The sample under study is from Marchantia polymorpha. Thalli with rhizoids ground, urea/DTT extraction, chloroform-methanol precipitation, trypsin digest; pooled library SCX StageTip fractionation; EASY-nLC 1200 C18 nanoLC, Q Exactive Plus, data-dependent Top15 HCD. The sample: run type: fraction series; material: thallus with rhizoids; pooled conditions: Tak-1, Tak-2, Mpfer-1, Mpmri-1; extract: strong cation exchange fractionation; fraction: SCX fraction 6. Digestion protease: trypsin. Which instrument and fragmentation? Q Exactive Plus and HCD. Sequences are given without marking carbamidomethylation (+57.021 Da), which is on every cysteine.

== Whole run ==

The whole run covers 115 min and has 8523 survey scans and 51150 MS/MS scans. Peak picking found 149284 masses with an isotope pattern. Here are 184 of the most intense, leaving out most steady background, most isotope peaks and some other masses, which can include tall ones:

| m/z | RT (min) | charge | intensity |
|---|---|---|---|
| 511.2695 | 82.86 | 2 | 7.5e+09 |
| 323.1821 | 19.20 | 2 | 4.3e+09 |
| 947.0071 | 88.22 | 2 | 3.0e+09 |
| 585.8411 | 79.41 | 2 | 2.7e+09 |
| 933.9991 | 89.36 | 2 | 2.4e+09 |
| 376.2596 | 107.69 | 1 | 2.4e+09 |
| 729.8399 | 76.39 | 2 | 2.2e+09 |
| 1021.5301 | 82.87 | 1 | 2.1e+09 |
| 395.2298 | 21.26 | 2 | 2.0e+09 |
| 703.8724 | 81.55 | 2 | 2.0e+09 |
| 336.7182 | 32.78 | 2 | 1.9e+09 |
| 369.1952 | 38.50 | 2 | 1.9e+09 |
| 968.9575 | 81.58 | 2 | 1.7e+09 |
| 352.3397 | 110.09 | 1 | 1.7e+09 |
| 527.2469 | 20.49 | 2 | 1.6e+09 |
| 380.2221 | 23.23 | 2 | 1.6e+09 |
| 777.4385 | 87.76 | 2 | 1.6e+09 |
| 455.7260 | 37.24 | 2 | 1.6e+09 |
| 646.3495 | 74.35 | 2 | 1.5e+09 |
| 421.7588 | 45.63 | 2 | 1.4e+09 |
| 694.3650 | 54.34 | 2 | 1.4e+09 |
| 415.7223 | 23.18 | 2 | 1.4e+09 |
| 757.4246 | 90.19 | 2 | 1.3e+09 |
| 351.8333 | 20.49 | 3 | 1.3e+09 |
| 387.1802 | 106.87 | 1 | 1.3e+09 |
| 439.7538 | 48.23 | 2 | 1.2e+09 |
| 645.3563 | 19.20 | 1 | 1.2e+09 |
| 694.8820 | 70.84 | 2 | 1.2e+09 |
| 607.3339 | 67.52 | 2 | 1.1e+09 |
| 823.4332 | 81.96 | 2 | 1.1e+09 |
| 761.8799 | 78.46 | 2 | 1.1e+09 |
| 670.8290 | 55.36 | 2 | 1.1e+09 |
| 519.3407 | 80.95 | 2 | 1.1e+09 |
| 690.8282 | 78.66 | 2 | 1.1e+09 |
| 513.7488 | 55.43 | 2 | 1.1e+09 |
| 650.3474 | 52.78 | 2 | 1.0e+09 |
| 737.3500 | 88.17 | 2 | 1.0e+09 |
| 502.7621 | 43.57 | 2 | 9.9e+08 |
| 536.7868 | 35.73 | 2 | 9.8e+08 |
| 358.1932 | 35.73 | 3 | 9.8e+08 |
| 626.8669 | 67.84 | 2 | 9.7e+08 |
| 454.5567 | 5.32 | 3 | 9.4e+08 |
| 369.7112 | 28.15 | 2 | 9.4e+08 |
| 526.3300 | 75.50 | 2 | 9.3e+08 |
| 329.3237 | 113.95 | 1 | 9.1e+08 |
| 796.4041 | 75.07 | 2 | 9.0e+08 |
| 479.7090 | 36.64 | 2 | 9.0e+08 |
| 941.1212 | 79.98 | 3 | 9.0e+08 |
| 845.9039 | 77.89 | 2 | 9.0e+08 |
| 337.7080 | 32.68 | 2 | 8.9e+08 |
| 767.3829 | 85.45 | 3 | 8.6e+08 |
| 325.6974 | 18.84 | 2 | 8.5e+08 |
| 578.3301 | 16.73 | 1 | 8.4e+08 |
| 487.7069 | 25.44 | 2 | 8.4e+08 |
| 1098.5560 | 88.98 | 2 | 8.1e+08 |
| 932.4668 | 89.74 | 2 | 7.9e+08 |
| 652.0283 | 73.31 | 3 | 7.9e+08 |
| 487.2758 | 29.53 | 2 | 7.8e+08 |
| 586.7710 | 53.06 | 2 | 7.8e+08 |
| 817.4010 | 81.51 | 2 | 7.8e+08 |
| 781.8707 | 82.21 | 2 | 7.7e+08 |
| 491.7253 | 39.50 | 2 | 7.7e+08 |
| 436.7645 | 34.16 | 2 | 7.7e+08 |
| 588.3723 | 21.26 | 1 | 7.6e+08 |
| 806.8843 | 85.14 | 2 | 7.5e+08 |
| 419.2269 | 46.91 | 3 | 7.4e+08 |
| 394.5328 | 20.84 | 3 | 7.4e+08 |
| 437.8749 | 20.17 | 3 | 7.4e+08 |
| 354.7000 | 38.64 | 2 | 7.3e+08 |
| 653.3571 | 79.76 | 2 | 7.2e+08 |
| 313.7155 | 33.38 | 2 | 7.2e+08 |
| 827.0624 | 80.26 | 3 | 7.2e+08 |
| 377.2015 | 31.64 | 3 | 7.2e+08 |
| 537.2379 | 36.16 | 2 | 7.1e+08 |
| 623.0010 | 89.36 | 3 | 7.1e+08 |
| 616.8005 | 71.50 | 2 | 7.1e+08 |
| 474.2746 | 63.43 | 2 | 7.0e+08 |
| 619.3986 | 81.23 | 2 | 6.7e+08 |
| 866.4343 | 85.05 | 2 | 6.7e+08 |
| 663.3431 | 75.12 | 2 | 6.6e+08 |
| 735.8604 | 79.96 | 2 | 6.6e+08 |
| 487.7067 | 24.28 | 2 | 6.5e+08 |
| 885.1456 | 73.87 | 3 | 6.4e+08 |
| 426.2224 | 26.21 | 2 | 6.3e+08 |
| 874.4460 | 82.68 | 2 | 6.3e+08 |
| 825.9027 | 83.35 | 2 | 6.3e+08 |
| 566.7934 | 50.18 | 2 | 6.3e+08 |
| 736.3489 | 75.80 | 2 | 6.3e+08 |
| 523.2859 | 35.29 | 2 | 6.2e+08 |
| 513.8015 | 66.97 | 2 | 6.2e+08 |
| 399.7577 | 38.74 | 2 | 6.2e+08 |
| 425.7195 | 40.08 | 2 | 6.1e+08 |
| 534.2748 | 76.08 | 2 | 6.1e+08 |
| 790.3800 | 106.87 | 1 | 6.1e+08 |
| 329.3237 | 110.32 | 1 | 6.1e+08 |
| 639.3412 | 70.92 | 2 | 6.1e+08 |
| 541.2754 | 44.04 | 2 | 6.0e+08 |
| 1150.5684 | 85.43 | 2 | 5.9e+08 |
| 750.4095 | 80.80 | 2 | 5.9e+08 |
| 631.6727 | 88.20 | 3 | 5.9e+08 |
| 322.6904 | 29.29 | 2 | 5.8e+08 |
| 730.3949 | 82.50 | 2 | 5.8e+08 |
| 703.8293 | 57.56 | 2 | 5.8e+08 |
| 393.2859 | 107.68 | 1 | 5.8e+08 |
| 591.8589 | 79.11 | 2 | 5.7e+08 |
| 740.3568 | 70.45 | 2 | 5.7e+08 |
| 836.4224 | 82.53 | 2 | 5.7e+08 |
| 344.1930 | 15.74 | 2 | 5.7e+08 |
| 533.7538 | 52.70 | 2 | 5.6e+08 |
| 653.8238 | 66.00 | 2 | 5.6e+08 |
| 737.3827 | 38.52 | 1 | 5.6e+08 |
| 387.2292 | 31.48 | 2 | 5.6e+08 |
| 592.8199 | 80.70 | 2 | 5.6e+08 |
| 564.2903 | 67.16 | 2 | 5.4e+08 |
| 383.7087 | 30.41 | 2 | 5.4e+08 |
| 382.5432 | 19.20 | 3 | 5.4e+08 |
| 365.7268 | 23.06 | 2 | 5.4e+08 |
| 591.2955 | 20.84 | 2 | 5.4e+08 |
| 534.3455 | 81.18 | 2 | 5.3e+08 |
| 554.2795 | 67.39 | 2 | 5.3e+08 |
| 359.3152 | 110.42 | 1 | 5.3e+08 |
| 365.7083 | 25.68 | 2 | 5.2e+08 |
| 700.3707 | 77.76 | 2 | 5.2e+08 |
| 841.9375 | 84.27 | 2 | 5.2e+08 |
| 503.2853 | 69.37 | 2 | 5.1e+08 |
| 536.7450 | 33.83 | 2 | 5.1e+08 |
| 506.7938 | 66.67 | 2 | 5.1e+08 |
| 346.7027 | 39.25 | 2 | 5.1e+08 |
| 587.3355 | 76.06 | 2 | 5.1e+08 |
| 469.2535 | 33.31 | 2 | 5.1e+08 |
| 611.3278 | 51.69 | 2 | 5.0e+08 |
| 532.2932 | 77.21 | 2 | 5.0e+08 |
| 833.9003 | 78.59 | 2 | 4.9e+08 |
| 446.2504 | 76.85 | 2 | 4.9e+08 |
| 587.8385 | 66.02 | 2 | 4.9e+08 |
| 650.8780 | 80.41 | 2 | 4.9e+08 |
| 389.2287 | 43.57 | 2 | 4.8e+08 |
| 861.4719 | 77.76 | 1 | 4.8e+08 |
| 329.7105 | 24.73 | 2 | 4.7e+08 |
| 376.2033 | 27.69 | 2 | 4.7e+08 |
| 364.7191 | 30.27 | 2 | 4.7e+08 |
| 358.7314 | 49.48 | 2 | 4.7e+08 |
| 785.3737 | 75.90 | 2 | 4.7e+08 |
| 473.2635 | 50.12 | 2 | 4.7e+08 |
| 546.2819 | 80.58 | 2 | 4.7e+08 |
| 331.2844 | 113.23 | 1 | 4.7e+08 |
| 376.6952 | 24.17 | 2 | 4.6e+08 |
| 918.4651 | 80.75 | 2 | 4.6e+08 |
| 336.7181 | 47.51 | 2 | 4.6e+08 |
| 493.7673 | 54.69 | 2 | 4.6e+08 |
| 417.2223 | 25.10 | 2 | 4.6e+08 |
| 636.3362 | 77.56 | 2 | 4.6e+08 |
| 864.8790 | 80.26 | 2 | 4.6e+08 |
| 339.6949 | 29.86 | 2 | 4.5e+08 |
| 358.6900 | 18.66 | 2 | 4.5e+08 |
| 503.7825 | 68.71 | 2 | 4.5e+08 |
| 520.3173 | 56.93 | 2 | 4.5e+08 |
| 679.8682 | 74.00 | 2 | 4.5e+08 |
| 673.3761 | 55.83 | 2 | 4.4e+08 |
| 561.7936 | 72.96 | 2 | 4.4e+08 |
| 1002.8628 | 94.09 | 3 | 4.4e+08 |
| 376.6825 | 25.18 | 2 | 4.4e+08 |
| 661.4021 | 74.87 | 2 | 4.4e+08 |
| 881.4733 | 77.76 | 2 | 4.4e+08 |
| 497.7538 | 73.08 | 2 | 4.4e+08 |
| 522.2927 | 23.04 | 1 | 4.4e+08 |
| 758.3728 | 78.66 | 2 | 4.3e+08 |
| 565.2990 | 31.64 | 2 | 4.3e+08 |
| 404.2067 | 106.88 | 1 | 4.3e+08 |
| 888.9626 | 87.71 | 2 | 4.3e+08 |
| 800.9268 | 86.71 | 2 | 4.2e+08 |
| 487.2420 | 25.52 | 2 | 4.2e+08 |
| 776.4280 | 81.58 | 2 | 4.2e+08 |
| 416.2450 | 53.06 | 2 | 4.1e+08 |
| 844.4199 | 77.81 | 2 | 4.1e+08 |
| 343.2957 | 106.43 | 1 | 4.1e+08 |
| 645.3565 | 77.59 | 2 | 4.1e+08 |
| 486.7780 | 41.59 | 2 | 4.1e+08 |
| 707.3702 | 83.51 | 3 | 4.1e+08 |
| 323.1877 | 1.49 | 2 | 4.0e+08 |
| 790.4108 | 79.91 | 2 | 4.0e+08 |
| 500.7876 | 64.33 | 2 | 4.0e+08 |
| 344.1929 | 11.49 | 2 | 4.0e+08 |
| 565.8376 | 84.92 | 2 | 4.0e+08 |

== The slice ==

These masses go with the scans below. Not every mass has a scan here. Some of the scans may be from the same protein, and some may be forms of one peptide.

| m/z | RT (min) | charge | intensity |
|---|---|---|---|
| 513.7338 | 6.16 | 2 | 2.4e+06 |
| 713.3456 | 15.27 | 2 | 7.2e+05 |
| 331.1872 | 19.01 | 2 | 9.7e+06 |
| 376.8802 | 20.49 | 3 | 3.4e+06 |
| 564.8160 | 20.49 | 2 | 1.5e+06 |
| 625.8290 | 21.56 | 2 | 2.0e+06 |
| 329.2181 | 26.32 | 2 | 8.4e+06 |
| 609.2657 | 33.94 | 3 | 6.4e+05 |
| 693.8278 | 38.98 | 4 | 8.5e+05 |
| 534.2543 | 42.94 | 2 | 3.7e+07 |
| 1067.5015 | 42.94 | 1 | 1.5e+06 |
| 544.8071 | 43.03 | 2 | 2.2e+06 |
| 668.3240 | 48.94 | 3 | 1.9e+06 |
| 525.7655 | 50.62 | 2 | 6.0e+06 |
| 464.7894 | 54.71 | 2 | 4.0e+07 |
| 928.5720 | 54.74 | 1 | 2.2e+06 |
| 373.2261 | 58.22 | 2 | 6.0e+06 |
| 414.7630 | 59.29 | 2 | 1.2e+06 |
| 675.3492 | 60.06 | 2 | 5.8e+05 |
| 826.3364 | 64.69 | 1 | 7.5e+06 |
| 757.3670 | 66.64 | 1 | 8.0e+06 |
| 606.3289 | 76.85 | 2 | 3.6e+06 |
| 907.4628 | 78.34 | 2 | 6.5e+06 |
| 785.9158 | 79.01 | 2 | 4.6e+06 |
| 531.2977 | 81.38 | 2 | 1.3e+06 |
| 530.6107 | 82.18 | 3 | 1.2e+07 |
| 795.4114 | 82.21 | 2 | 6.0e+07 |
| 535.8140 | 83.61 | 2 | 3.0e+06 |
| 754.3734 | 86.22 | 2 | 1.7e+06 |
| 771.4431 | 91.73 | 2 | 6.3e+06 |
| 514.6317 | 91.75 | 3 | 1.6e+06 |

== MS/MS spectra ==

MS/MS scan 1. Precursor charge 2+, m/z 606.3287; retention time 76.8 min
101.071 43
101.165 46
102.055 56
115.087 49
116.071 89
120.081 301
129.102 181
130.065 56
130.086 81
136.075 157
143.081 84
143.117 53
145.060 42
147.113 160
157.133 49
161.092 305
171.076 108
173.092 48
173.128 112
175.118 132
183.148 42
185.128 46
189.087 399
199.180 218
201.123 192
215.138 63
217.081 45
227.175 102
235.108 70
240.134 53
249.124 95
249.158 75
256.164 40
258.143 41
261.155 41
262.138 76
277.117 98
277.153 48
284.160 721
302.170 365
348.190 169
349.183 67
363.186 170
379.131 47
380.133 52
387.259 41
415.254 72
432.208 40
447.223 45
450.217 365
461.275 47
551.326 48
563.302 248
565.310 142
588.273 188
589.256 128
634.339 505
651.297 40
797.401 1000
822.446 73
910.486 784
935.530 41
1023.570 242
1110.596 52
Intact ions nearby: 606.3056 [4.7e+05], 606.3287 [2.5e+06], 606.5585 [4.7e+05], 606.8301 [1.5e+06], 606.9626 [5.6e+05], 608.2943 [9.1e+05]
Peptide: TSILYALSTDK (almost certain)
Fragment annotation: 147.113 (y1), 262.138 (y2), 363.186 (y3), 450.217 (y4), 563.302 (y5), 634.339 (y6), 797.401 (y7), 910.486 (y8), 1023.570 (y9), 1110.596 (y10), 189.087 (b2), 302.170 (b3), 415.254 (b4), 129.102 (y1-18), 130.086 (y1-17), 432.208 (y4-18), 171.076 (b2-18), 284.160 (b3-18), 161.092 (a2), 387.259 (a4), 157.133 (internal AL-28), 173.128 (internal SI-28), 185.128 (internal AL), 199.180 (internal IL-28), 201.123 (internal SI), 217.081 (internal TD), 227.175 (internal IL), 235.108 (internal YA), 249.158 (internal LY-28), 277.153 (internal LY), 348.190 (internal LYA), 461.275 (internal ILYA), 136.075 (imm. Y)

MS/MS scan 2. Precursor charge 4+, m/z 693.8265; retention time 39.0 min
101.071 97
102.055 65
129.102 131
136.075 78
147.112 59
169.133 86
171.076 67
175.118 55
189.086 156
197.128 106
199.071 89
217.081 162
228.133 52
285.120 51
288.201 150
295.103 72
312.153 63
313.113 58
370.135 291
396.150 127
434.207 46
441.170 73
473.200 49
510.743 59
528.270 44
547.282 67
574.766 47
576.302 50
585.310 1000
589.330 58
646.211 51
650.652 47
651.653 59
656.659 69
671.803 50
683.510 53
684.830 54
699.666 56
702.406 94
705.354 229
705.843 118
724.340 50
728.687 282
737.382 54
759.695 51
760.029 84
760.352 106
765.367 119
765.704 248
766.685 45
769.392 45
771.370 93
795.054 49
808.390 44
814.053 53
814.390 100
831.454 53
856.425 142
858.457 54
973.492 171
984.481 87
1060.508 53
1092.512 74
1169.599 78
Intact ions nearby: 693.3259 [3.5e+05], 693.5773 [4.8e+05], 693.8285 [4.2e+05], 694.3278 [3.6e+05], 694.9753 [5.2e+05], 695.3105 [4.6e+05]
Peptide: ESNGAQSEQQSSKPEQSHEITAELR selected as M+2 (highly likely) / ESNGAQ[Deamidated]SEQQSSKPEQSHEITAELR selected as M+1 (less likely)
Deamidation and a 13C precursor both add about 1 Da.
Fragment annotation (top candidate): 175.118 (y1), 288.201 (y2), 589.330 (y5), 702.406 (y6), 831.454 (y7), 528.270 (y9(2+)), 705.354 (y12(2+)), 769.392 (y13(2+)), 856.425 (y15(2+)), 984.481 (y17(2+)), 656.659 (y17(3+)), 699.666 (y18(3+)), 1092.512 (y19(2+)), 728.687 (y19(3+)), 771.370 (y20(3+)), 795.054 (y21(3+)), 814.053 (y22(3+)), 217.081 (b2), 199.071 (b2-18), 313.113 (b3-18), 370.135 (b4-18), 441.170 (b5-18), 102.055 (a1), 189.086 (a2), 101.071 (imm. Q), 814.390 (y22(3+) M+1)

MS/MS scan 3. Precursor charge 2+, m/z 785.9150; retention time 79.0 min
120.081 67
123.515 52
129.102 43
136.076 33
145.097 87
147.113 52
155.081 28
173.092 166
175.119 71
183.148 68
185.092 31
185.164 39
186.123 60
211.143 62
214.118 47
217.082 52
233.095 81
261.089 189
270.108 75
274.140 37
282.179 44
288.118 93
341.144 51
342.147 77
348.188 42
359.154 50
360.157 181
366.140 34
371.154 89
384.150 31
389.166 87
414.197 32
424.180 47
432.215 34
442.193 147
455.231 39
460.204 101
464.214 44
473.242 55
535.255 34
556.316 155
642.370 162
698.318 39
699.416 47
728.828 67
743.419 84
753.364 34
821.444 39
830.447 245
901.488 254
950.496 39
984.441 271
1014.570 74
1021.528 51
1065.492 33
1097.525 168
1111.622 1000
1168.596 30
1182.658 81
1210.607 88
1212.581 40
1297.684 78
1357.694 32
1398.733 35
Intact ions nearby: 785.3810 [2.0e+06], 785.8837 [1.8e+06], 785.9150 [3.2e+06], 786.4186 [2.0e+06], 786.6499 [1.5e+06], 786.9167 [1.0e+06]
Peptide: TATDAPLASTPIWAR (almost certain)
Fragment annotation: 175.119 (y1), 642.370 (y5), 743.419 (y6), 830.447 (y7), 901.488 (y8), 1014.570 (y9), 1111.622 (y10), 556.316 (y10(2+)), 1182.658 (y11), 1297.684 (y12), 1398.733 (y13), 173.092 (b2), 274.140 (b3), 389.166 (b4), 460.204 (b5), 155.081 (b2-18), 371.154 (b4-18), 442.193 (b5-18), 145.097 (a2), 183.148 (internal PL-28), 211.143 (internal PL), 217.082 (internal TD), 270.108 (internal ATD-18), 282.179 (internal APL), 288.118 (internal ATD), 359.154 (internal ATDA)

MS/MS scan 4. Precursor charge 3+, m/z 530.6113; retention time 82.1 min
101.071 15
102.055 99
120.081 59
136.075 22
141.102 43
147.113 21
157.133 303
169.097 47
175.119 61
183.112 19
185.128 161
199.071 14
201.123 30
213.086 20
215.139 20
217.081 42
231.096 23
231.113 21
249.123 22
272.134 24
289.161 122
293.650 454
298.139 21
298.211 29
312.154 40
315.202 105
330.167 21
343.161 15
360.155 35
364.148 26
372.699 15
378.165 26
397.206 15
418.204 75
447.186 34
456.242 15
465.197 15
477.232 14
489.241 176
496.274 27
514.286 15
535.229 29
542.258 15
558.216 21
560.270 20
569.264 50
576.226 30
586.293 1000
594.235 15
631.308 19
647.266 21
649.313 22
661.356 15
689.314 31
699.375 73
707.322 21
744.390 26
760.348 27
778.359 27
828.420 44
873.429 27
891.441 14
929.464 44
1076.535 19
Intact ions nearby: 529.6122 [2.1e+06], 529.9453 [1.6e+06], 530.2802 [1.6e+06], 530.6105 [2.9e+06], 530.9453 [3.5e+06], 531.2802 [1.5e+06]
Peptide: AILSEFTEIPAENR (almost certain)
Fragment annotation: 175.119 (y1), 289.161 (y2), 418.204 (y3), 489.241 (y4), 586.293 (y5), 293.650 (y5(2+)), 699.375 (y6), 828.420 (y7), 929.464 (y8), 1076.535 (y9), 185.128 (b2), 298.211 (b3), 514.286 (b5), 661.356 (b6), 891.441 (b8), 272.134 (y2-17), 569.264 (y5-17), 496.274 (b5-18), 744.390 (b7-18), 873.429 (b8-18), 157.133 (a2), 141.102 (internal PA-28), 169.097 (internal PA), 183.112 (internal LS-18), 199.071 (internal SE-18), 201.123 (internal LS), 213.086 (internal TE-18), 217.081 (internal SE), 231.096 (internal TE), 231.113 (internal FT-18), 249.123 (internal FT), 298.139 (internal PAE), 312.154 (internal LSE-18), 330.167 (internal LSE), 360.155 (internal EFT-18), 364.148 (internal SEF), 378.165 (internal EFT), 465.197 (internal SEFT), 477.232 (internal LSEF), 102.055 (imm. E), 120.081 (imm. F)

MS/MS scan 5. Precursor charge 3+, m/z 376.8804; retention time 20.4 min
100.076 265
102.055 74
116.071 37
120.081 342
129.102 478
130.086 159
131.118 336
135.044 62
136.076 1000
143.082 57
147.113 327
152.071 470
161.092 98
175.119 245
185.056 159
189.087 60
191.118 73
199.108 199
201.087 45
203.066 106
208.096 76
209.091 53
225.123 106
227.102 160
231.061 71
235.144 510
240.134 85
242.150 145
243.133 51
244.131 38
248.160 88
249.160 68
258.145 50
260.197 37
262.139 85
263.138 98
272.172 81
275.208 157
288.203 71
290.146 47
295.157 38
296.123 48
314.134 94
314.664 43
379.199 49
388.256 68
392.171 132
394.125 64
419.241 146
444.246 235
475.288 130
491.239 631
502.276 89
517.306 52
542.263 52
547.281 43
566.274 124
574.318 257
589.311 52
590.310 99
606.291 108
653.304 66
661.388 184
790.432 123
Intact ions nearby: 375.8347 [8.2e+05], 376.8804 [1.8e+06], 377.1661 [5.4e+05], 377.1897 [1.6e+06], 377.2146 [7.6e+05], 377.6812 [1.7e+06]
Peptide: LQPESVAEKK (almost certain)
Fragment annotation: 147.113 (y1), 275.208 (y2), 475.288 (y4), 661.388 (y6), 790.432 (y7), 444.246 (y8(2+)), 242.150 (b2), 129.102 (y1-18), 130.086 (y1-17), 225.123 (b2-17), 102.055 (imm. E)

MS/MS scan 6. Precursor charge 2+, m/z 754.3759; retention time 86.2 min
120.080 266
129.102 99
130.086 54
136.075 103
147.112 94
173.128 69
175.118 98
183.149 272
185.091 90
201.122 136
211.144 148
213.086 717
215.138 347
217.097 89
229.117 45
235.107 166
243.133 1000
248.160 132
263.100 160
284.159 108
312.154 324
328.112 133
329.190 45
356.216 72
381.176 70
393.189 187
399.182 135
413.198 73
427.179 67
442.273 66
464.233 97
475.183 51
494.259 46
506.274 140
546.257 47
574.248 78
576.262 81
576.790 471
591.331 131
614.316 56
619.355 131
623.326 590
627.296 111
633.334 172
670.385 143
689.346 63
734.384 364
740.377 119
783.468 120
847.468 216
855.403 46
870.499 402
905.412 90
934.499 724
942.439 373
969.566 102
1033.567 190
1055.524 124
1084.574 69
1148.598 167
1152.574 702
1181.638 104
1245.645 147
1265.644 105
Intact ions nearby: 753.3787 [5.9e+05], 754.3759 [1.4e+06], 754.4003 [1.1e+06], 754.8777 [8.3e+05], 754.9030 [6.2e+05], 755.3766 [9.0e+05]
Peptide: FDPDVSLDIIAM[Oxidation]R (almost certain)
Fragment annotation: 175.118 (y1), 393.189 (y3), 506.274 (y4), 619.355 (y5), 734.384 (y6), 847.468 (y7), 934.499 (y8), 1033.567 (y9), 1148.598 (y10), 1245.645 (y11), 623.326 (y11(2+)), 263.100 (b2), 475.183 (b4), 574.248 (b5), 329.190 (y3-64), 442.273 (y4-64), 670.385 (y6-64), 783.468 (y7-64), 870.499 (y8-64), 969.566 (y9-64), 591.331 (y11-64(2+)), 614.316 (y11-18(2+)), 235.107 (a2), 546.257 (a5), 312.154 (internal PDV), 328.112 (internal DPD), 399.182 (internal PDVS), 427.179 (internal DPDV), 627.296 (internal PDVSLD), 120.080 (imm. F)

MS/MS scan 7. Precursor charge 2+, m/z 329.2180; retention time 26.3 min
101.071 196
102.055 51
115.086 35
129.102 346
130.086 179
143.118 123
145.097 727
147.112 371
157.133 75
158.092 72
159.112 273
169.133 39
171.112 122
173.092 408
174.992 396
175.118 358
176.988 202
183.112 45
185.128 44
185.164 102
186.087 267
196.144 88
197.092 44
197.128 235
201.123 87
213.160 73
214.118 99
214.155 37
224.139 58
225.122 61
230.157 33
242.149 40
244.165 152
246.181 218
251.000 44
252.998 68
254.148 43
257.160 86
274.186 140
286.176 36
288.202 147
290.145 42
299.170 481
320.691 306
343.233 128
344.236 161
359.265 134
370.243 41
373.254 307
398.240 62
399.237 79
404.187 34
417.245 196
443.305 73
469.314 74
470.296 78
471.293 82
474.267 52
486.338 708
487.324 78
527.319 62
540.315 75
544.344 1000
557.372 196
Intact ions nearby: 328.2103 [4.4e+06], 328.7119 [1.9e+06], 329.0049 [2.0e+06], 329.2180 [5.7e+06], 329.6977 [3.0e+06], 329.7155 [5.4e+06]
Peptide: LGAIGVK (about even) / VAAGVLK (less likely)
Different peptides fit this precursor.
Fragment annotation (top candidate): 147.112 (y1), 246.181 (y2), 487.324 (y5), 244.165 (y5(2+)), 544.344 (y6), 171.112 (b2), 242.149 (b3), 129.102 (y1-18), 130.086 (y1-17), 286.176 (y3-17), 470.296 (y5-17), 527.319 (y6-17), 224.139 (b3-18), 143.118 (a2), 214.155 (a3), 299.170 (internal GAIG)

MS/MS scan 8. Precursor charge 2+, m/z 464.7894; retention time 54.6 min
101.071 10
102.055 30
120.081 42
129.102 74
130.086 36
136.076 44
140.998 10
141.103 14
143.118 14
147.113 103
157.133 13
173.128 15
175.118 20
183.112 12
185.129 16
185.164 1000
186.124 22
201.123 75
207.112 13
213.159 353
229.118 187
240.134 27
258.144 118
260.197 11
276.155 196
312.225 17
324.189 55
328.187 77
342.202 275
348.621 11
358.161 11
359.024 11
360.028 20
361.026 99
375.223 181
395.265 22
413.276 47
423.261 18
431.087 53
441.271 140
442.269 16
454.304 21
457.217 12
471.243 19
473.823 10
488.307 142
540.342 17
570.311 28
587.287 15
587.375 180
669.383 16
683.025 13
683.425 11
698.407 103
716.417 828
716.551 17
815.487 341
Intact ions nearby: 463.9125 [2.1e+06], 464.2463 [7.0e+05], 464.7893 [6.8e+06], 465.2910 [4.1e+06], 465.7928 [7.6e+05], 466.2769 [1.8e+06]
Peptide: IVEVLVEK (almost certain)
Fragment annotation: 147.113 (y1), 276.155 (y2), 375.223 (y3), 488.307 (y4), 587.375 (y5), 716.417 (y6), 815.487 (y7), 213.159 (b2), 342.202 (b3), 441.271 (b4), 129.102 (y1-18), 130.086 (y1-17), 258.144 (y2-18), 698.407 (y6-18), 324.189 (b3-18), 423.261 (b4-18), 185.164 (a2), 413.276 (a4), 201.123 (internal VE-28), 229.118 (internal VE), 328.187 (internal VEV), 102.055 (imm. E)

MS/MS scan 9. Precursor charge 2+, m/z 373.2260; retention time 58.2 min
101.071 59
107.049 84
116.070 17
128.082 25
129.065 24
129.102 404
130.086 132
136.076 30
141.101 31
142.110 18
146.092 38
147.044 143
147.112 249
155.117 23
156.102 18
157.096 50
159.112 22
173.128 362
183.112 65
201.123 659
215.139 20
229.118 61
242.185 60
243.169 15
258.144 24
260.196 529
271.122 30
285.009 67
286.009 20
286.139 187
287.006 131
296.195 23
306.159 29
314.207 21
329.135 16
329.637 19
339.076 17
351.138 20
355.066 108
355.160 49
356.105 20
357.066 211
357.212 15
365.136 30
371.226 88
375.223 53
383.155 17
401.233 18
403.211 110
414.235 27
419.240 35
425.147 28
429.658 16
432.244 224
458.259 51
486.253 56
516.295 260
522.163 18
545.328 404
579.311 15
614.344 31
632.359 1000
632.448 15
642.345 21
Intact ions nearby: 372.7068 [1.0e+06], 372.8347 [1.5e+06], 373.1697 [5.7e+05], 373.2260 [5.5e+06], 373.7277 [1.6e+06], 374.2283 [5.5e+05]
Peptide: ISLGDLK (almost certain)
Fragment annotation: 147.112 (y1), 260.196 (y2), 375.223 (y3), 432.244 (y4), 545.328 (y5), 632.359 (y6), 201.123 (b2), 314.207 (b3), 371.226 (b4), 486.253 (b5), 129.102 (y1-18), 130.086 (y1-17), 242.185 (y2-18), 243.169 (y2-17), 357.212 (y3-18), 414.235 (y4-18), 614.344 (y6-18), 183.112 (b2-18), 296.195 (b3-18), 173.128 (a2), 458.259 (a5), 229.118 (internal DL), 258.144 (internal SLG), 286.139 (internal LGD)

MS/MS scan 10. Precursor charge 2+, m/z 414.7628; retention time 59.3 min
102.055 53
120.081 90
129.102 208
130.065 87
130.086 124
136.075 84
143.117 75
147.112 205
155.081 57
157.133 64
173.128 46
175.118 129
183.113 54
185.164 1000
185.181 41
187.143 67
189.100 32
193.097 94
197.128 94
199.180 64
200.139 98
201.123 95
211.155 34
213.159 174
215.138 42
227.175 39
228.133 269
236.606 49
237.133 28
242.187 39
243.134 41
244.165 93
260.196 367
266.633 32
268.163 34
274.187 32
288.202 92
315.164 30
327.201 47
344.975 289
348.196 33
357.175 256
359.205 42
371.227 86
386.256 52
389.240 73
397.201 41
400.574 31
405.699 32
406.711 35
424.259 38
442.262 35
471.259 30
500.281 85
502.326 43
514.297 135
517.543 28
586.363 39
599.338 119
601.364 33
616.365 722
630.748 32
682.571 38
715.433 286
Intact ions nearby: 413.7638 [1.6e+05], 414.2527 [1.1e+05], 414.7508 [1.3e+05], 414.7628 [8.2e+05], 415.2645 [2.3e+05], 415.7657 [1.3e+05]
Peptide: LVNLELK (almost certain)
Fragment annotation: 147.112 (y1), 260.196 (y2), 389.240 (y3), 502.326 (y4), 616.365 (y5), 715.433 (y6), 213.159 (b2), 327.201 (b3), 129.102 (y1-18), 130.086 (y1-17), 242.187 (y2-18), 371.227 (y3-18), 599.338 (y5-17), 185.164 (a2), 200.139 (internal NL-28), 215.138 (internal LE-28), 228.133 (internal NL), 243.134 (internal LE), 357.175 (internal NLE), 102.055 (imm. E)

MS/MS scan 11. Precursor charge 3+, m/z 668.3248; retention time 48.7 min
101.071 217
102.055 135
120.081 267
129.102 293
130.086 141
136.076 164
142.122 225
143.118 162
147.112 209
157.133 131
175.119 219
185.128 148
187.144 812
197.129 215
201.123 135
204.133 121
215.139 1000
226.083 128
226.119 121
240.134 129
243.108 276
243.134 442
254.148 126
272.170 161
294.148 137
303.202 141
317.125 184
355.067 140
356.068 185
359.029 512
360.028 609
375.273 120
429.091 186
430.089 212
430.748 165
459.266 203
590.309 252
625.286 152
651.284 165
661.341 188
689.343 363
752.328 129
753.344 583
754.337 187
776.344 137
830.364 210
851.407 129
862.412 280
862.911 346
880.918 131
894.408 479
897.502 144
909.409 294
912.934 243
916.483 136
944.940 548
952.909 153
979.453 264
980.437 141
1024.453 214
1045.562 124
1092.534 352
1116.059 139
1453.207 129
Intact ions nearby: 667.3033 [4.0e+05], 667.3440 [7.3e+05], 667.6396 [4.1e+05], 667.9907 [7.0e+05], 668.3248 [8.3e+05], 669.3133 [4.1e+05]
Peptide: ITGEGGAHAAIDGVGAETTM[Oxidation]K selected as M+1 (highly likely)
Fragment annotation: 147.112 (y1), 294.148 (y2), 625.286 (y5), 753.344 (y7), 1024.453 (y10), 894.408 (y19(2+)), 944.940 (y20(2+)), 215.139 (b2), 689.343 (b16(2+)), 129.102 (y1-18), 130.086 (y1-17), 862.412 (y19-64(2+)), 912.934 (y20-64(2+)), 197.129 (b2-18), 254.148 (b3-18), 187.144 (a2), 102.055 (imm. E), 862.911 (y19-64(2+) M+1)

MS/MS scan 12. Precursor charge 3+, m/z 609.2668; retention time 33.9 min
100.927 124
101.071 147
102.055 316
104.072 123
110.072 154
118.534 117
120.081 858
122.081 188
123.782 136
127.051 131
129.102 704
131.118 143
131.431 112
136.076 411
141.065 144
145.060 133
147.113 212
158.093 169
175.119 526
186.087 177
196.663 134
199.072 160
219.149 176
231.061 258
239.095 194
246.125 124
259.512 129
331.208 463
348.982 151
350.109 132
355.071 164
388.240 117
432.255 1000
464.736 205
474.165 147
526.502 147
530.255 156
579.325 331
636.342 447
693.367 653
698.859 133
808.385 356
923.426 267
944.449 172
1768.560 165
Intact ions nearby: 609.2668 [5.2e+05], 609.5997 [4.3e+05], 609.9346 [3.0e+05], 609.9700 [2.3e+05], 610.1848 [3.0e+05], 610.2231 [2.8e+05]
Peptide: ANKSEEEDDDGGFTGVR (almost certain)
Fragment annotation: 175.119 (y1), 331.208 (y3), 432.255 (y4), 579.325 (y5), 636.342 (y6), 693.367 (y7), 808.385 (y8), 923.426 (y9), 186.087 (b2), 530.255 (b5), 158.093 (a2), 231.061 (internal DD), 102.055 (imm. E), 120.081 (imm. F)

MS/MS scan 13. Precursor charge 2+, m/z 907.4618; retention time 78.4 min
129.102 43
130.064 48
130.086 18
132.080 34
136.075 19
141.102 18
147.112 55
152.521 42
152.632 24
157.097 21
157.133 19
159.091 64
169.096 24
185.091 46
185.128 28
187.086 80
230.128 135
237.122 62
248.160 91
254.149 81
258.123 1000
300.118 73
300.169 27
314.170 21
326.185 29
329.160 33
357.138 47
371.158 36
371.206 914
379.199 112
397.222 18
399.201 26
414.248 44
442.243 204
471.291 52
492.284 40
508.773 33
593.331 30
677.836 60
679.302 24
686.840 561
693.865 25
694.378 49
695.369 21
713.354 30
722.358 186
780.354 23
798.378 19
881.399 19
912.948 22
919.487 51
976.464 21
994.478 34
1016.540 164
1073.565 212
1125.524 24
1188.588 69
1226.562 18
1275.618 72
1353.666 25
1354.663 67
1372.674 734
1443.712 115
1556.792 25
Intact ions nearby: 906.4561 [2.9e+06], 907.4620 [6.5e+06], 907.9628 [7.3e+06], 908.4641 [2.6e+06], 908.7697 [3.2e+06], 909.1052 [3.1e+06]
Peptide: AWLAPSDGPPQTTIMTK (almost certain)
Fragment annotation: 147.112 (y1), 248.160 (y2), 379.199 (y3), 492.284 (y4), 593.331 (y5), 694.378 (y6), 919.487 (y8), 1016.540 (y9), 508.773 (y9(2+)), 1073.565 (y10), 1188.588 (y11), 1275.618 (y12), 1372.674 (y13), 686.840 (y13(2+)), 1443.712 (y14), 722.358 (y14(2+)), 1556.792 (y15), 258.123 (b2), 371.206 (b3), 442.243 (b4), 798.378 (b8), 129.102 (y1-18), 130.086 (y1-17), 1354.663 (y13-18), 677.836 (y13-18(2+)), 713.354 (y14-18(2+)), 230.128 (a2), 414.248 (a4), 141.102 (internal AP-28), 157.097 (internal PS-28), 157.133 (internal LA-28), 169.096 (internal AP), 185.091 (internal PS), 185.128 (internal LA), 300.118 (internal PSD), 300.169 (internal WL), 357.138 (internal PSDG), 159.091 (imm. W)

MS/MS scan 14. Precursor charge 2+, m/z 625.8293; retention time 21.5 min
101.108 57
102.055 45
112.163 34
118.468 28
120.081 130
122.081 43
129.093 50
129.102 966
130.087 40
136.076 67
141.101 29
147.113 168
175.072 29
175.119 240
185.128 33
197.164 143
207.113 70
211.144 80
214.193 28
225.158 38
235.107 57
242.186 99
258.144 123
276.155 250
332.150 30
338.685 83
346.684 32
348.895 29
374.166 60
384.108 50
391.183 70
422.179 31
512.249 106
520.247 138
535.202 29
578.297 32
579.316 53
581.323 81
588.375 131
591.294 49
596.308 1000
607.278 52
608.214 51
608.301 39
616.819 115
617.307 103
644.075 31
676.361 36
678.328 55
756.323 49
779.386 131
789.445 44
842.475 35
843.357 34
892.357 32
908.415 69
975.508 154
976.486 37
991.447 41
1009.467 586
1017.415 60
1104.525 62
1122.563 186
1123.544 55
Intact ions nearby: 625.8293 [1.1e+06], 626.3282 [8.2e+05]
Peptide: KITETSSLDEK (almost certain)
Fragment annotation: 147.113 (y1), 276.155 (y2), 391.183 (y3), 591.294 (y5), 678.328 (y6), 779.386 (y7), 908.415 (y8), 1009.467 (y9), 1122.563 (y10), 242.186 (b2), 975.508 (b9), 1104.525 (b10), 129.102 (y1-18), 130.087 (y1-17), 258.144 (y2-18), 991.447 (y9-18), 225.158 (b2-17), 842.475 (b8-18), 101.108 (a1), 214.193 (a2), 616.819 (precursor-18(2+)), 617.307 (precursor-17(2+)), 102.055 (imm. E)

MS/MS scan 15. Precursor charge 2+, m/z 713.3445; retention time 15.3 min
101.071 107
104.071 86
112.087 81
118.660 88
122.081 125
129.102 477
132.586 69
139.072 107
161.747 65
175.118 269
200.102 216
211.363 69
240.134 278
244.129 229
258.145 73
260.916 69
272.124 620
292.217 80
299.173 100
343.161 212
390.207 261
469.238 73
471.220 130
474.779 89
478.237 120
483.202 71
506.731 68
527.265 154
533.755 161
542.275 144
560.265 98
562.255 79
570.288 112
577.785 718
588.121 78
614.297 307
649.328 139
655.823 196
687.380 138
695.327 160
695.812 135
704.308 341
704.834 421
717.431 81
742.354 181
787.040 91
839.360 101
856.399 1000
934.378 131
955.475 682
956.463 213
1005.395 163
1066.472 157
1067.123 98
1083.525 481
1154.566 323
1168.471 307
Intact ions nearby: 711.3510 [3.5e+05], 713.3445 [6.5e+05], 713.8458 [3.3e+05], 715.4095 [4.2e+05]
Peptide: DGVAQVNQSHSQR (almost certain)
Fragment annotation: 175.118 (y1), 390.207 (y3), 527.265 (y4), 614.297 (y5), 742.354 (y6), 856.399 (y7), 955.475 (y8), 478.237 (y8(2+)), 1083.525 (y9), 542.275 (y9(2+)), 1154.566 (y10), 577.785 (y10(2+)), 655.823 (y12(2+)), 272.124 (b3), 343.161 (b4), 471.220 (b5), 570.288 (b6), 562.255 (b11(2+)), 839.360 (y7-17), 469.238 (y8-18(2+)), 533.755 (y9-17(2+)), 244.129 (a3), 704.834 (precursor-17(2+)), 200.102 (internal AQ), 299.173 (internal VAQ), 101.071 (imm. Q), 112.087 (imm. R-17)

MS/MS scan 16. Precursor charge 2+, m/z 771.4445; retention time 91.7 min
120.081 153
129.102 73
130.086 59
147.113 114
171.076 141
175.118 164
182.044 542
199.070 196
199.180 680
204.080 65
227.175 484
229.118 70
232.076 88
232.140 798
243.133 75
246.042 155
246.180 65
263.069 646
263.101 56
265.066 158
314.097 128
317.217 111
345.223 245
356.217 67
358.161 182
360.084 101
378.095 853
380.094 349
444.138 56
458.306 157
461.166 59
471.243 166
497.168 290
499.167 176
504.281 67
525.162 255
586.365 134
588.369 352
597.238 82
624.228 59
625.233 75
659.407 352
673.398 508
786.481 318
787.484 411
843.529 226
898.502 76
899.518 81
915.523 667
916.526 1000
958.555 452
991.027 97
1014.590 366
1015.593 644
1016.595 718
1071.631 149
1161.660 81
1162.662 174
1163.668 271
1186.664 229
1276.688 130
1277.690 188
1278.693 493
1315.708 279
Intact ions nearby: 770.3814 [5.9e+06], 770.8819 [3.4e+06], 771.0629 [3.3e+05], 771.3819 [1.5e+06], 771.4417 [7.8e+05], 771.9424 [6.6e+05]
Peptide: LLEDLDALAGTIAVK (almost certain)
Fragment annotation: 147.113 (y1), 246.180 (y2), 317.217 (y3), 588.369 (y6), 659.407 (y7), 843.529 (y9), 958.555 (y10), 1071.631 (y11), 1186.664 (y12), 1315.708 (y13), 227.175 (b2), 356.217 (b3), 471.243 (b4), 129.102 (y1-18), 130.086 (y1-17), 1278.693 (b13-18), 199.180 (a2), 358.161 (internal LED)
Probable co-eluting peptide: DM[Oxidation]DFVELSQLIGR, charge 2, m/z 769.88; its peaks: 175.118 (y1), 232.140 (y2), 263.069 (b2), 345.223 (y3), 378.095 (b3), 458.306 (y4), 525.162 (b4), 586.365 (y5), 624.228 (b5), 673.398 (y6), 786.481 (y7), 915.523 (y8), 1014.590 (y9), 1161.660 (y10), 1276.688 (y11)

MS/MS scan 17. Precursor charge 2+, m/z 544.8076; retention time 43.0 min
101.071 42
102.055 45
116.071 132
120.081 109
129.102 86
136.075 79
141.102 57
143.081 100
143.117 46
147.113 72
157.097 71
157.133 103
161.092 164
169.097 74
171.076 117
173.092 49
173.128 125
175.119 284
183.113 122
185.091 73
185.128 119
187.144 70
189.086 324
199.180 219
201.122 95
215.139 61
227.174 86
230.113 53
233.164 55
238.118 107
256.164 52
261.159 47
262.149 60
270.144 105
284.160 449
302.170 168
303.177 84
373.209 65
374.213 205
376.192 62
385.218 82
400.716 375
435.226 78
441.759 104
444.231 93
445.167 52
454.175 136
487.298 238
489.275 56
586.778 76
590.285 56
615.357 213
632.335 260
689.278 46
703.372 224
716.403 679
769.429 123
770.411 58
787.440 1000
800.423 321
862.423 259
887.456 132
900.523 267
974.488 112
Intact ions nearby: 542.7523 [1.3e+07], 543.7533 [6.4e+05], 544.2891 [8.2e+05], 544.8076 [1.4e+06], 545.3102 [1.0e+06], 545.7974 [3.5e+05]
Peptide: STIATQLAQR (almost certain)
Fragment annotation: 175.119 (y1), 303.177 (y2), 374.213 (y3), 487.298 (y4), 615.357 (y5), 716.403 (y6), 787.440 (y7), 900.523 (y8), 189.086 (b2), 302.170 (b3), 373.209 (b4), 769.429 (y7-18), 770.411 (y7-17), 385.218 (y7-18(2+)), 441.759 (y8-18(2+)), 171.076 (b2-18), 284.160 (b3-18), 161.092 (a2), 157.133 (internal IA-28), 173.092 (internal AT), 185.128 (internal IA), 187.144 (internal TI-28), 215.139 (internal TI), 230.113 (internal TQ), 101.071 (imm. Q)

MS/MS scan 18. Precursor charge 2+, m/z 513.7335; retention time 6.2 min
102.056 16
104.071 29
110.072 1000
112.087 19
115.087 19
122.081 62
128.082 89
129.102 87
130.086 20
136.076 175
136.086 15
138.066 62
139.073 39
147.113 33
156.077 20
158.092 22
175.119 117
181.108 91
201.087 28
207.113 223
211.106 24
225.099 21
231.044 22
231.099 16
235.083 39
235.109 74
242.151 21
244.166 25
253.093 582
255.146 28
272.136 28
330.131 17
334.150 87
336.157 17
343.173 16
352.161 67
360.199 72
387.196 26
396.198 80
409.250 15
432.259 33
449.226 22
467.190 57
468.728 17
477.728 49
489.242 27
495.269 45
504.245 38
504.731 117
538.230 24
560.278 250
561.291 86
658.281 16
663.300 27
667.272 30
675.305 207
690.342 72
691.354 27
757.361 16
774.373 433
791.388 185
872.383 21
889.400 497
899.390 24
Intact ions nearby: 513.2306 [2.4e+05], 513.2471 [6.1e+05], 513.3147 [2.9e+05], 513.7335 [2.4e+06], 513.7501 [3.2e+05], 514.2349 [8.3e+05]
Peptide: HDVDAEANR (almost certain)
Fragment annotation: 175.119 (y1), 360.199 (y3), 489.242 (y4), 560.278 (y5), 675.305 (y6), 774.373 (y7), 889.400 (y8), 253.093 (b2), 352.161 (b3), 467.190 (b4), 538.230 (b5), 667.272 (b6), 158.092 (y1-17), 272.136 (y2-17), 343.173 (y3-17), 658.281 (y6-17), 235.083 (b2-18), 334.150 (b3-18), 225.099 (a2), 504.731 (precursor-18(2+)), 201.087 (internal AE), 330.131 (internal DVD), 102.056 (imm. E), 110.072 (imm. H), 112.087 (imm. R-17)
Probable co-eluting peptide: AYTEEERK, charge 2, m/z 513.25; its peaks: 147.113 (y1), 235.109 (b2), 336.157 (b3), 432.259 (y3), 690.342 (y5), 791.388 (y6)

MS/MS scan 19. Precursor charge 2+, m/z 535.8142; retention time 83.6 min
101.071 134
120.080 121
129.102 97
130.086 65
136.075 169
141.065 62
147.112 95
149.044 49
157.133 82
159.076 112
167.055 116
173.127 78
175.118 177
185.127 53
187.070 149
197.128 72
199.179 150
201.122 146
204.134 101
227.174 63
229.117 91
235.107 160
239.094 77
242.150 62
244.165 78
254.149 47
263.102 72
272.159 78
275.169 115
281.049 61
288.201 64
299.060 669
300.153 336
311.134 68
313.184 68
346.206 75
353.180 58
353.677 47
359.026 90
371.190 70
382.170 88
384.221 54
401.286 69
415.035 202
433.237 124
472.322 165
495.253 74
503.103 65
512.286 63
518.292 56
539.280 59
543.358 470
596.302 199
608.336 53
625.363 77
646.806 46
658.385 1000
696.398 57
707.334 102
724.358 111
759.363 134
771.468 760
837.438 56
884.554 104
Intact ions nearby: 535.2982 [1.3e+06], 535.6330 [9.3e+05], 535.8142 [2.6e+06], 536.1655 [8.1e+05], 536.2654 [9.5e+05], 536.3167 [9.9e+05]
Peptide: ADILDAALLR (almost certain)
Fragment annotation: 175.118 (y1), 288.201 (y2), 401.286 (y3), 472.322 (y4), 543.358 (y5), 658.385 (y6), 771.468 (y7), 884.554 (y8), 187.070 (b2), 300.153 (b3), 159.076 (a2), 272.159 (a3), 157.133 (internal AL-28), 185.127 (internal AL), 199.179 (internal IL-28), 201.122 (internal DI-28), 227.174 (internal IL), 229.117 (internal DI), 371.190 (internal LDAA)

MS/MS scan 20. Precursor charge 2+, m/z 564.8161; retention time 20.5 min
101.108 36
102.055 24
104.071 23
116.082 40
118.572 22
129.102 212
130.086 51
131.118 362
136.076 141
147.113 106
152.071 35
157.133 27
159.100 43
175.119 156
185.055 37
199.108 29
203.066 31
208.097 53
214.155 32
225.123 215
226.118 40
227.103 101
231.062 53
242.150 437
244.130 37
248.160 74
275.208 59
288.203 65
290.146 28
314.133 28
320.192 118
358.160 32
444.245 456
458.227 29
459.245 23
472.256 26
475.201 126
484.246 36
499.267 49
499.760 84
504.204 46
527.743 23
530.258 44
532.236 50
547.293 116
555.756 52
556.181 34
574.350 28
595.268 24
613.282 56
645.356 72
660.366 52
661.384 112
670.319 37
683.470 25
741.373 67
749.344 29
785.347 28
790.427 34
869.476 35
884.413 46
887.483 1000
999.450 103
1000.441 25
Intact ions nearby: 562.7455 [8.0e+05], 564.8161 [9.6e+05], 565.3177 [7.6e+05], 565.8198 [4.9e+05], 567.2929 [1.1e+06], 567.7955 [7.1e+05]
The same neutral mass as scan 5, in a different charge state and at about the same time. Recurring here: that scan's b2, y1, y2, y6, y7 and y8(2+).
Peptide: LQPESVAEKK (almost certain)
Fragment annotation: 147.113 (y1), 275.208 (y2), 574.350 (y5), 661.384 (y6), 790.427 (y7), 887.483 (y8), 444.245 (y8(2+)), 242.150 (b2), 129.102 (y1-18), 130.086 (y1-17), 869.476 (y8-18), 499.267 (y9-18(2+)), 499.760 (y9-17(2+)), 225.123 (b2-17), 214.155 (a2), 199.108 (internal PE-28), 226.118 (internal QP), 227.103 (internal PE), 314.133 (internal PES), 613.282 (internal PESVAE), 101.108 (imm. K), 102.055 (imm. E)
Probable co-eluting peptide: KDVDGAYMTK, charge 2, m/z 564.27; its peaks: 244.130 (b2), 248.160 (y2), 458.227 (b4), 670.319 (y6), 749.344 (b7), 785.347 (y7), 884.413 (y8), 999.450 (y9)

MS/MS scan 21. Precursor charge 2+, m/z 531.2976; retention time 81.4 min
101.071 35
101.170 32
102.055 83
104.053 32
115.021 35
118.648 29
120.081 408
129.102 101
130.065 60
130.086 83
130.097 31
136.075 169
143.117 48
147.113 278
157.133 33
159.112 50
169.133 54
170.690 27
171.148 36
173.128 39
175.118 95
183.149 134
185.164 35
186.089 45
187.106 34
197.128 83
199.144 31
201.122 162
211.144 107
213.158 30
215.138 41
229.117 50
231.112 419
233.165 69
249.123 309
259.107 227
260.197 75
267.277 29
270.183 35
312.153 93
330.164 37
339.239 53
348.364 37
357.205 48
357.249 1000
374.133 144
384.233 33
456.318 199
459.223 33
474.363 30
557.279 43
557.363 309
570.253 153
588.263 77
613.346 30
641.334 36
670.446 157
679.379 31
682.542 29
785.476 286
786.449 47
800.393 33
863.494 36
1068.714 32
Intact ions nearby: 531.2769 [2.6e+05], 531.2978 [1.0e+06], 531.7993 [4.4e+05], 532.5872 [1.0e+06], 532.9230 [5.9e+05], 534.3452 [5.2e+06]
Peptide: EFDLTVPLK (almost certain)
Fragment annotation: 147.113 (y1), 260.197 (y2), 357.249 (y3), 456.318 (y4), 557.363 (y5), 670.446 (y6), 785.476 (y7), 129.102 (y1-18), 130.086 (y1-17), 339.239 (y3-18), 270.183 (y5-18(2+)), 384.233 (y7-18(2+)), 259.107 (b2-18), 374.133 (b3-18), 588.263 (b5-18), 102.055 (a1), 249.123 (a2), 169.133 (internal VP-28), 173.128 (internal TV-28), 183.149 (internal PL-28), 197.128 (internal VP), 201.122 (internal TV), 211.144 (internal PL), 215.138 (internal LT), 229.117 (internal DL), 312.153 (internal DLT-18), 330.164 (internal DLT), 120.081 (imm. F)

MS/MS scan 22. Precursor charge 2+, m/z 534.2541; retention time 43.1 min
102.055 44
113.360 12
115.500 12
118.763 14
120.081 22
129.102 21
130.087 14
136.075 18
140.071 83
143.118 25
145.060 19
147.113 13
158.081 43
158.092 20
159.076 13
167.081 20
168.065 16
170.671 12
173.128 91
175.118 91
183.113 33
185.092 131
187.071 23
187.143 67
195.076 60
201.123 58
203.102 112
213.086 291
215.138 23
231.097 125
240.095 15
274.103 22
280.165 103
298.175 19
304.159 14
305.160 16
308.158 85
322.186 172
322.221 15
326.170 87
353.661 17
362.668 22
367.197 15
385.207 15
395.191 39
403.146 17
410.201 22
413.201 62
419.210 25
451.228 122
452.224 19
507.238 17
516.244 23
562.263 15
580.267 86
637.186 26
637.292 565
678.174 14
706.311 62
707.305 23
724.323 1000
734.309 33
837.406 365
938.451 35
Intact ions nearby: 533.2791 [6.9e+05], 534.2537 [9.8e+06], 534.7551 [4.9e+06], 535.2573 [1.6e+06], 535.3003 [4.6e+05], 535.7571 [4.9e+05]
Peptide: ETLSGEEFR (almost certain)
Fragment annotation: 175.118 (y1), 322.186 (y2), 451.228 (y3), 580.267 (y4), 637.292 (y5), 724.323 (y6), 362.668 (y6(2+)), 837.406 (y7), 419.210 (y7(2+)), 938.451 (y8), 231.097 (b2), 158.092 (y1-17), 305.160 (y2-17), 562.263 (y4-18), 706.311 (y6-18), 707.305 (y6-17), 353.661 (y6-18(2+)), 410.201 (y7-18(2+)), 213.086 (b2-18), 326.170 (b3-18), 413.201 (b4-18), 102.055 (a1), 203.102 (a2), 145.060 (internal SG), 159.076 (internal GE-28), 173.128 (internal LS-28), 183.113 (internal LS-18), 187.071 (internal GE), 187.143 (internal TL-28), 201.123 (internal LS), 215.138 (internal TL), 274.103 (internal SGE), 403.146 (internal SGEE), 120.081 (imm. F)

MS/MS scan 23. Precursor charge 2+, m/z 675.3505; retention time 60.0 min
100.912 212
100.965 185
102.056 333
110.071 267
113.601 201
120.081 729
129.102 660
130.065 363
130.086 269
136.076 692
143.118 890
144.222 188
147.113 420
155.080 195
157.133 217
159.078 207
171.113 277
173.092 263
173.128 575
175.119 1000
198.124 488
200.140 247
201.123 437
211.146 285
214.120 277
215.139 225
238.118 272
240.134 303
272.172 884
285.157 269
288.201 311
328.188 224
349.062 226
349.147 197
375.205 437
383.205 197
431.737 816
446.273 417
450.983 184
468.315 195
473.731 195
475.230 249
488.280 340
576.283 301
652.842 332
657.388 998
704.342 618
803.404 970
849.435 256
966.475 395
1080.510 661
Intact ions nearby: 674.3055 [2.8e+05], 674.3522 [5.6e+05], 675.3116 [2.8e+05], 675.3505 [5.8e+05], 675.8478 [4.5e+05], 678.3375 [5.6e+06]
Peptide: LGVNYVQSNPMK (almost certain)
Fragment annotation: 147.113 (y1), 375.205 (y3), 576.283 (y5), 704.342 (y6), 803.404 (y7), 966.475 (y8), 1080.510 (y9), 171.113 (b2), 129.102 (y1-18), 130.086 (y1-17), 475.230 (y8-17(2+)), 143.118 (a2), 136.076 (imm. Y)

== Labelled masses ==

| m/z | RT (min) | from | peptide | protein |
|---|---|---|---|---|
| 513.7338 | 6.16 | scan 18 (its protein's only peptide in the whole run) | HDVDAEANR | Btz domain-containing protein (A0A176W332) (rests on one peptide) |
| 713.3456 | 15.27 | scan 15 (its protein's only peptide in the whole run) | DGVAQVNQSHSQR | ubiquitinyl hydrolase 1 (A0A176WEW0) (rests on one peptide) |
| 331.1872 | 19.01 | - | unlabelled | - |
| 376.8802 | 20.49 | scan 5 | LQPESVAEKK | HotDog ACOT-type domain-containing protein (A0A176WGX6) |
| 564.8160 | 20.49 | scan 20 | LQPESVAEKK | HotDog ACOT-type domain-containing protein (A0A176WGX6) |
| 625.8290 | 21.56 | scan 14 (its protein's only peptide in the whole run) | KITETSSLDEK | rps14 (rests on one peptide) |
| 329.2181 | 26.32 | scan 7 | LGAIGVK (uncertain) | - |
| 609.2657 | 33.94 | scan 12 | ANKSEEEDDDGGFTGVR | Uncharacterized protein (A0A176WJ51) |
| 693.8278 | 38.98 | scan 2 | ESNGAQSEQQSSKPEQSHEITAELR selected as M+2 | 2-phosphoglycerate kinase (A0A2R6WN27) |
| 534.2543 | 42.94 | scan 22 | ETLSGEEFR | AAA+ ATPase domain-containing protein (A0A176W9Q2) |
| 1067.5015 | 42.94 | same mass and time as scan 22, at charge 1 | ETLSGEEFR | AAA+ ATPase domain-containing protein (A0A176W9Q2) |
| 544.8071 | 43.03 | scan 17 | STIATQLAQR | 2-phosphoglycerate kinase (A0A2R6WN27) |
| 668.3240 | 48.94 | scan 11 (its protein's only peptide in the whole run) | ITGEGGAHAAIDGVGAETTM[Oxidation]K selected as M+1 | Uncharacterized protein (A0A176W7N7) (rests on one peptide) |
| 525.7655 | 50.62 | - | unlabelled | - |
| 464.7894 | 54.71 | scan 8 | IVEVLVEK | AAA+ ATPase domain-containing protein (A0A176W9Q2) |
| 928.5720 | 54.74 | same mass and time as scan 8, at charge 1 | IVEVLVEK | AAA+ ATPase domain-containing protein (A0A176W9Q2) |
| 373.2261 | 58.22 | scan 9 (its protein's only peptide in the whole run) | ISLGDLK | Uncharacterized protein (A0A176W7N7) (rests on one peptide) |
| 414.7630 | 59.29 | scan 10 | LVNLELK | Uncharacterized protein (A0A176WJ51) |
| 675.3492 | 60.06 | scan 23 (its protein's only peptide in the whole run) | LGVNYVQSNPMK | Xyloglucan endotransglucosylase/hydrolase (A0A176WTI9) (rests on one peptide) |
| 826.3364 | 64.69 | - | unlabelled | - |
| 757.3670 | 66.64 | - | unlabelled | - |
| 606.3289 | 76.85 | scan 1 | TSILYALSTDK | HotDog ACOT-type domain-containing protein (A0A176WGX6) |
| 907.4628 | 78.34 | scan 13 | AWLAPSDGPPQTTIMTK | HotDog ACOT-type domain-containing protein (A0A176WGX6) |
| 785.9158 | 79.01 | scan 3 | TATDAPLASTPIWAR | 2-phosphoglycerate kinase (A0A2R6WN27) |
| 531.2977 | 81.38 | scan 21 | EFDLTVPLK | Uncharacterized protein (A0A176WJ51) |
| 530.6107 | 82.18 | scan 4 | AILSEFTEIPAENR | AAA+ ATPase domain-containing protein (A0A176W9Q2) |
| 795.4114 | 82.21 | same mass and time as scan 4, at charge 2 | AILSEFTEIPAENR | AAA+ ATPase domain-containing protein (A0A176W9Q2) |
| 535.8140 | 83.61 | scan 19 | ADILDAALLR | AAA+ ATPase domain-containing protein (A0A176W9Q2) |
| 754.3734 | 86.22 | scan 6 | FDPDVSLDIIAM[Oxidation]R | AAA+ ATPase domain-containing protein (A0A176W9Q2) |
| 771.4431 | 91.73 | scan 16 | LLEDLDALAGTIAVK | HotDog ACOT-type domain-containing protein (A0A176WGX6) |
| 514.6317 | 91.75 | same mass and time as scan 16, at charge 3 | LLEDLDALAGTIAVK | HotDog ACOT-type domain-containing protein (A0A176WGX6) |

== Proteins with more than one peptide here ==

- Scans 1, 5, 13, 16 and 20: 4 peptides of HotDog ACOT-type domain-containing protein (AXG93_2294s1070, A0A176WGX6). These scans cover residues 143-159, 166-176, 194-208 and 300-309 of its 533 residues.
- Scans 2, 3 and 17: 3 peptides of 2-phosphoglycerate kinase (MARPO_0072s0015, A0A2R6WN27). These scans cover residues 147-156, 174-188 and 250-274 of its 527 residues.
- Scans 4, 6, 8, 19 and 22: 5 peptides of AAA+ ATPase domain-containing protein (AXG93_2090s1200, A0A176W9Q2). These scans cover residues 386-395, 426-438 and 659-689 of its 698 residues.
- Scans 9 and 11: 2 peptides of Uncharacterized protein (AXG93_1626s1070, A0A176W7N7). These scans cover residues 255-275 and 303-309 of its 393 residues.
- Scans 10, 12 and 21: 3 peptides of Uncharacterized protein (AXG93_3671s1010, A0A176WJ51). These scans cover residues 492-517 and 704-710 of its 1333 residues.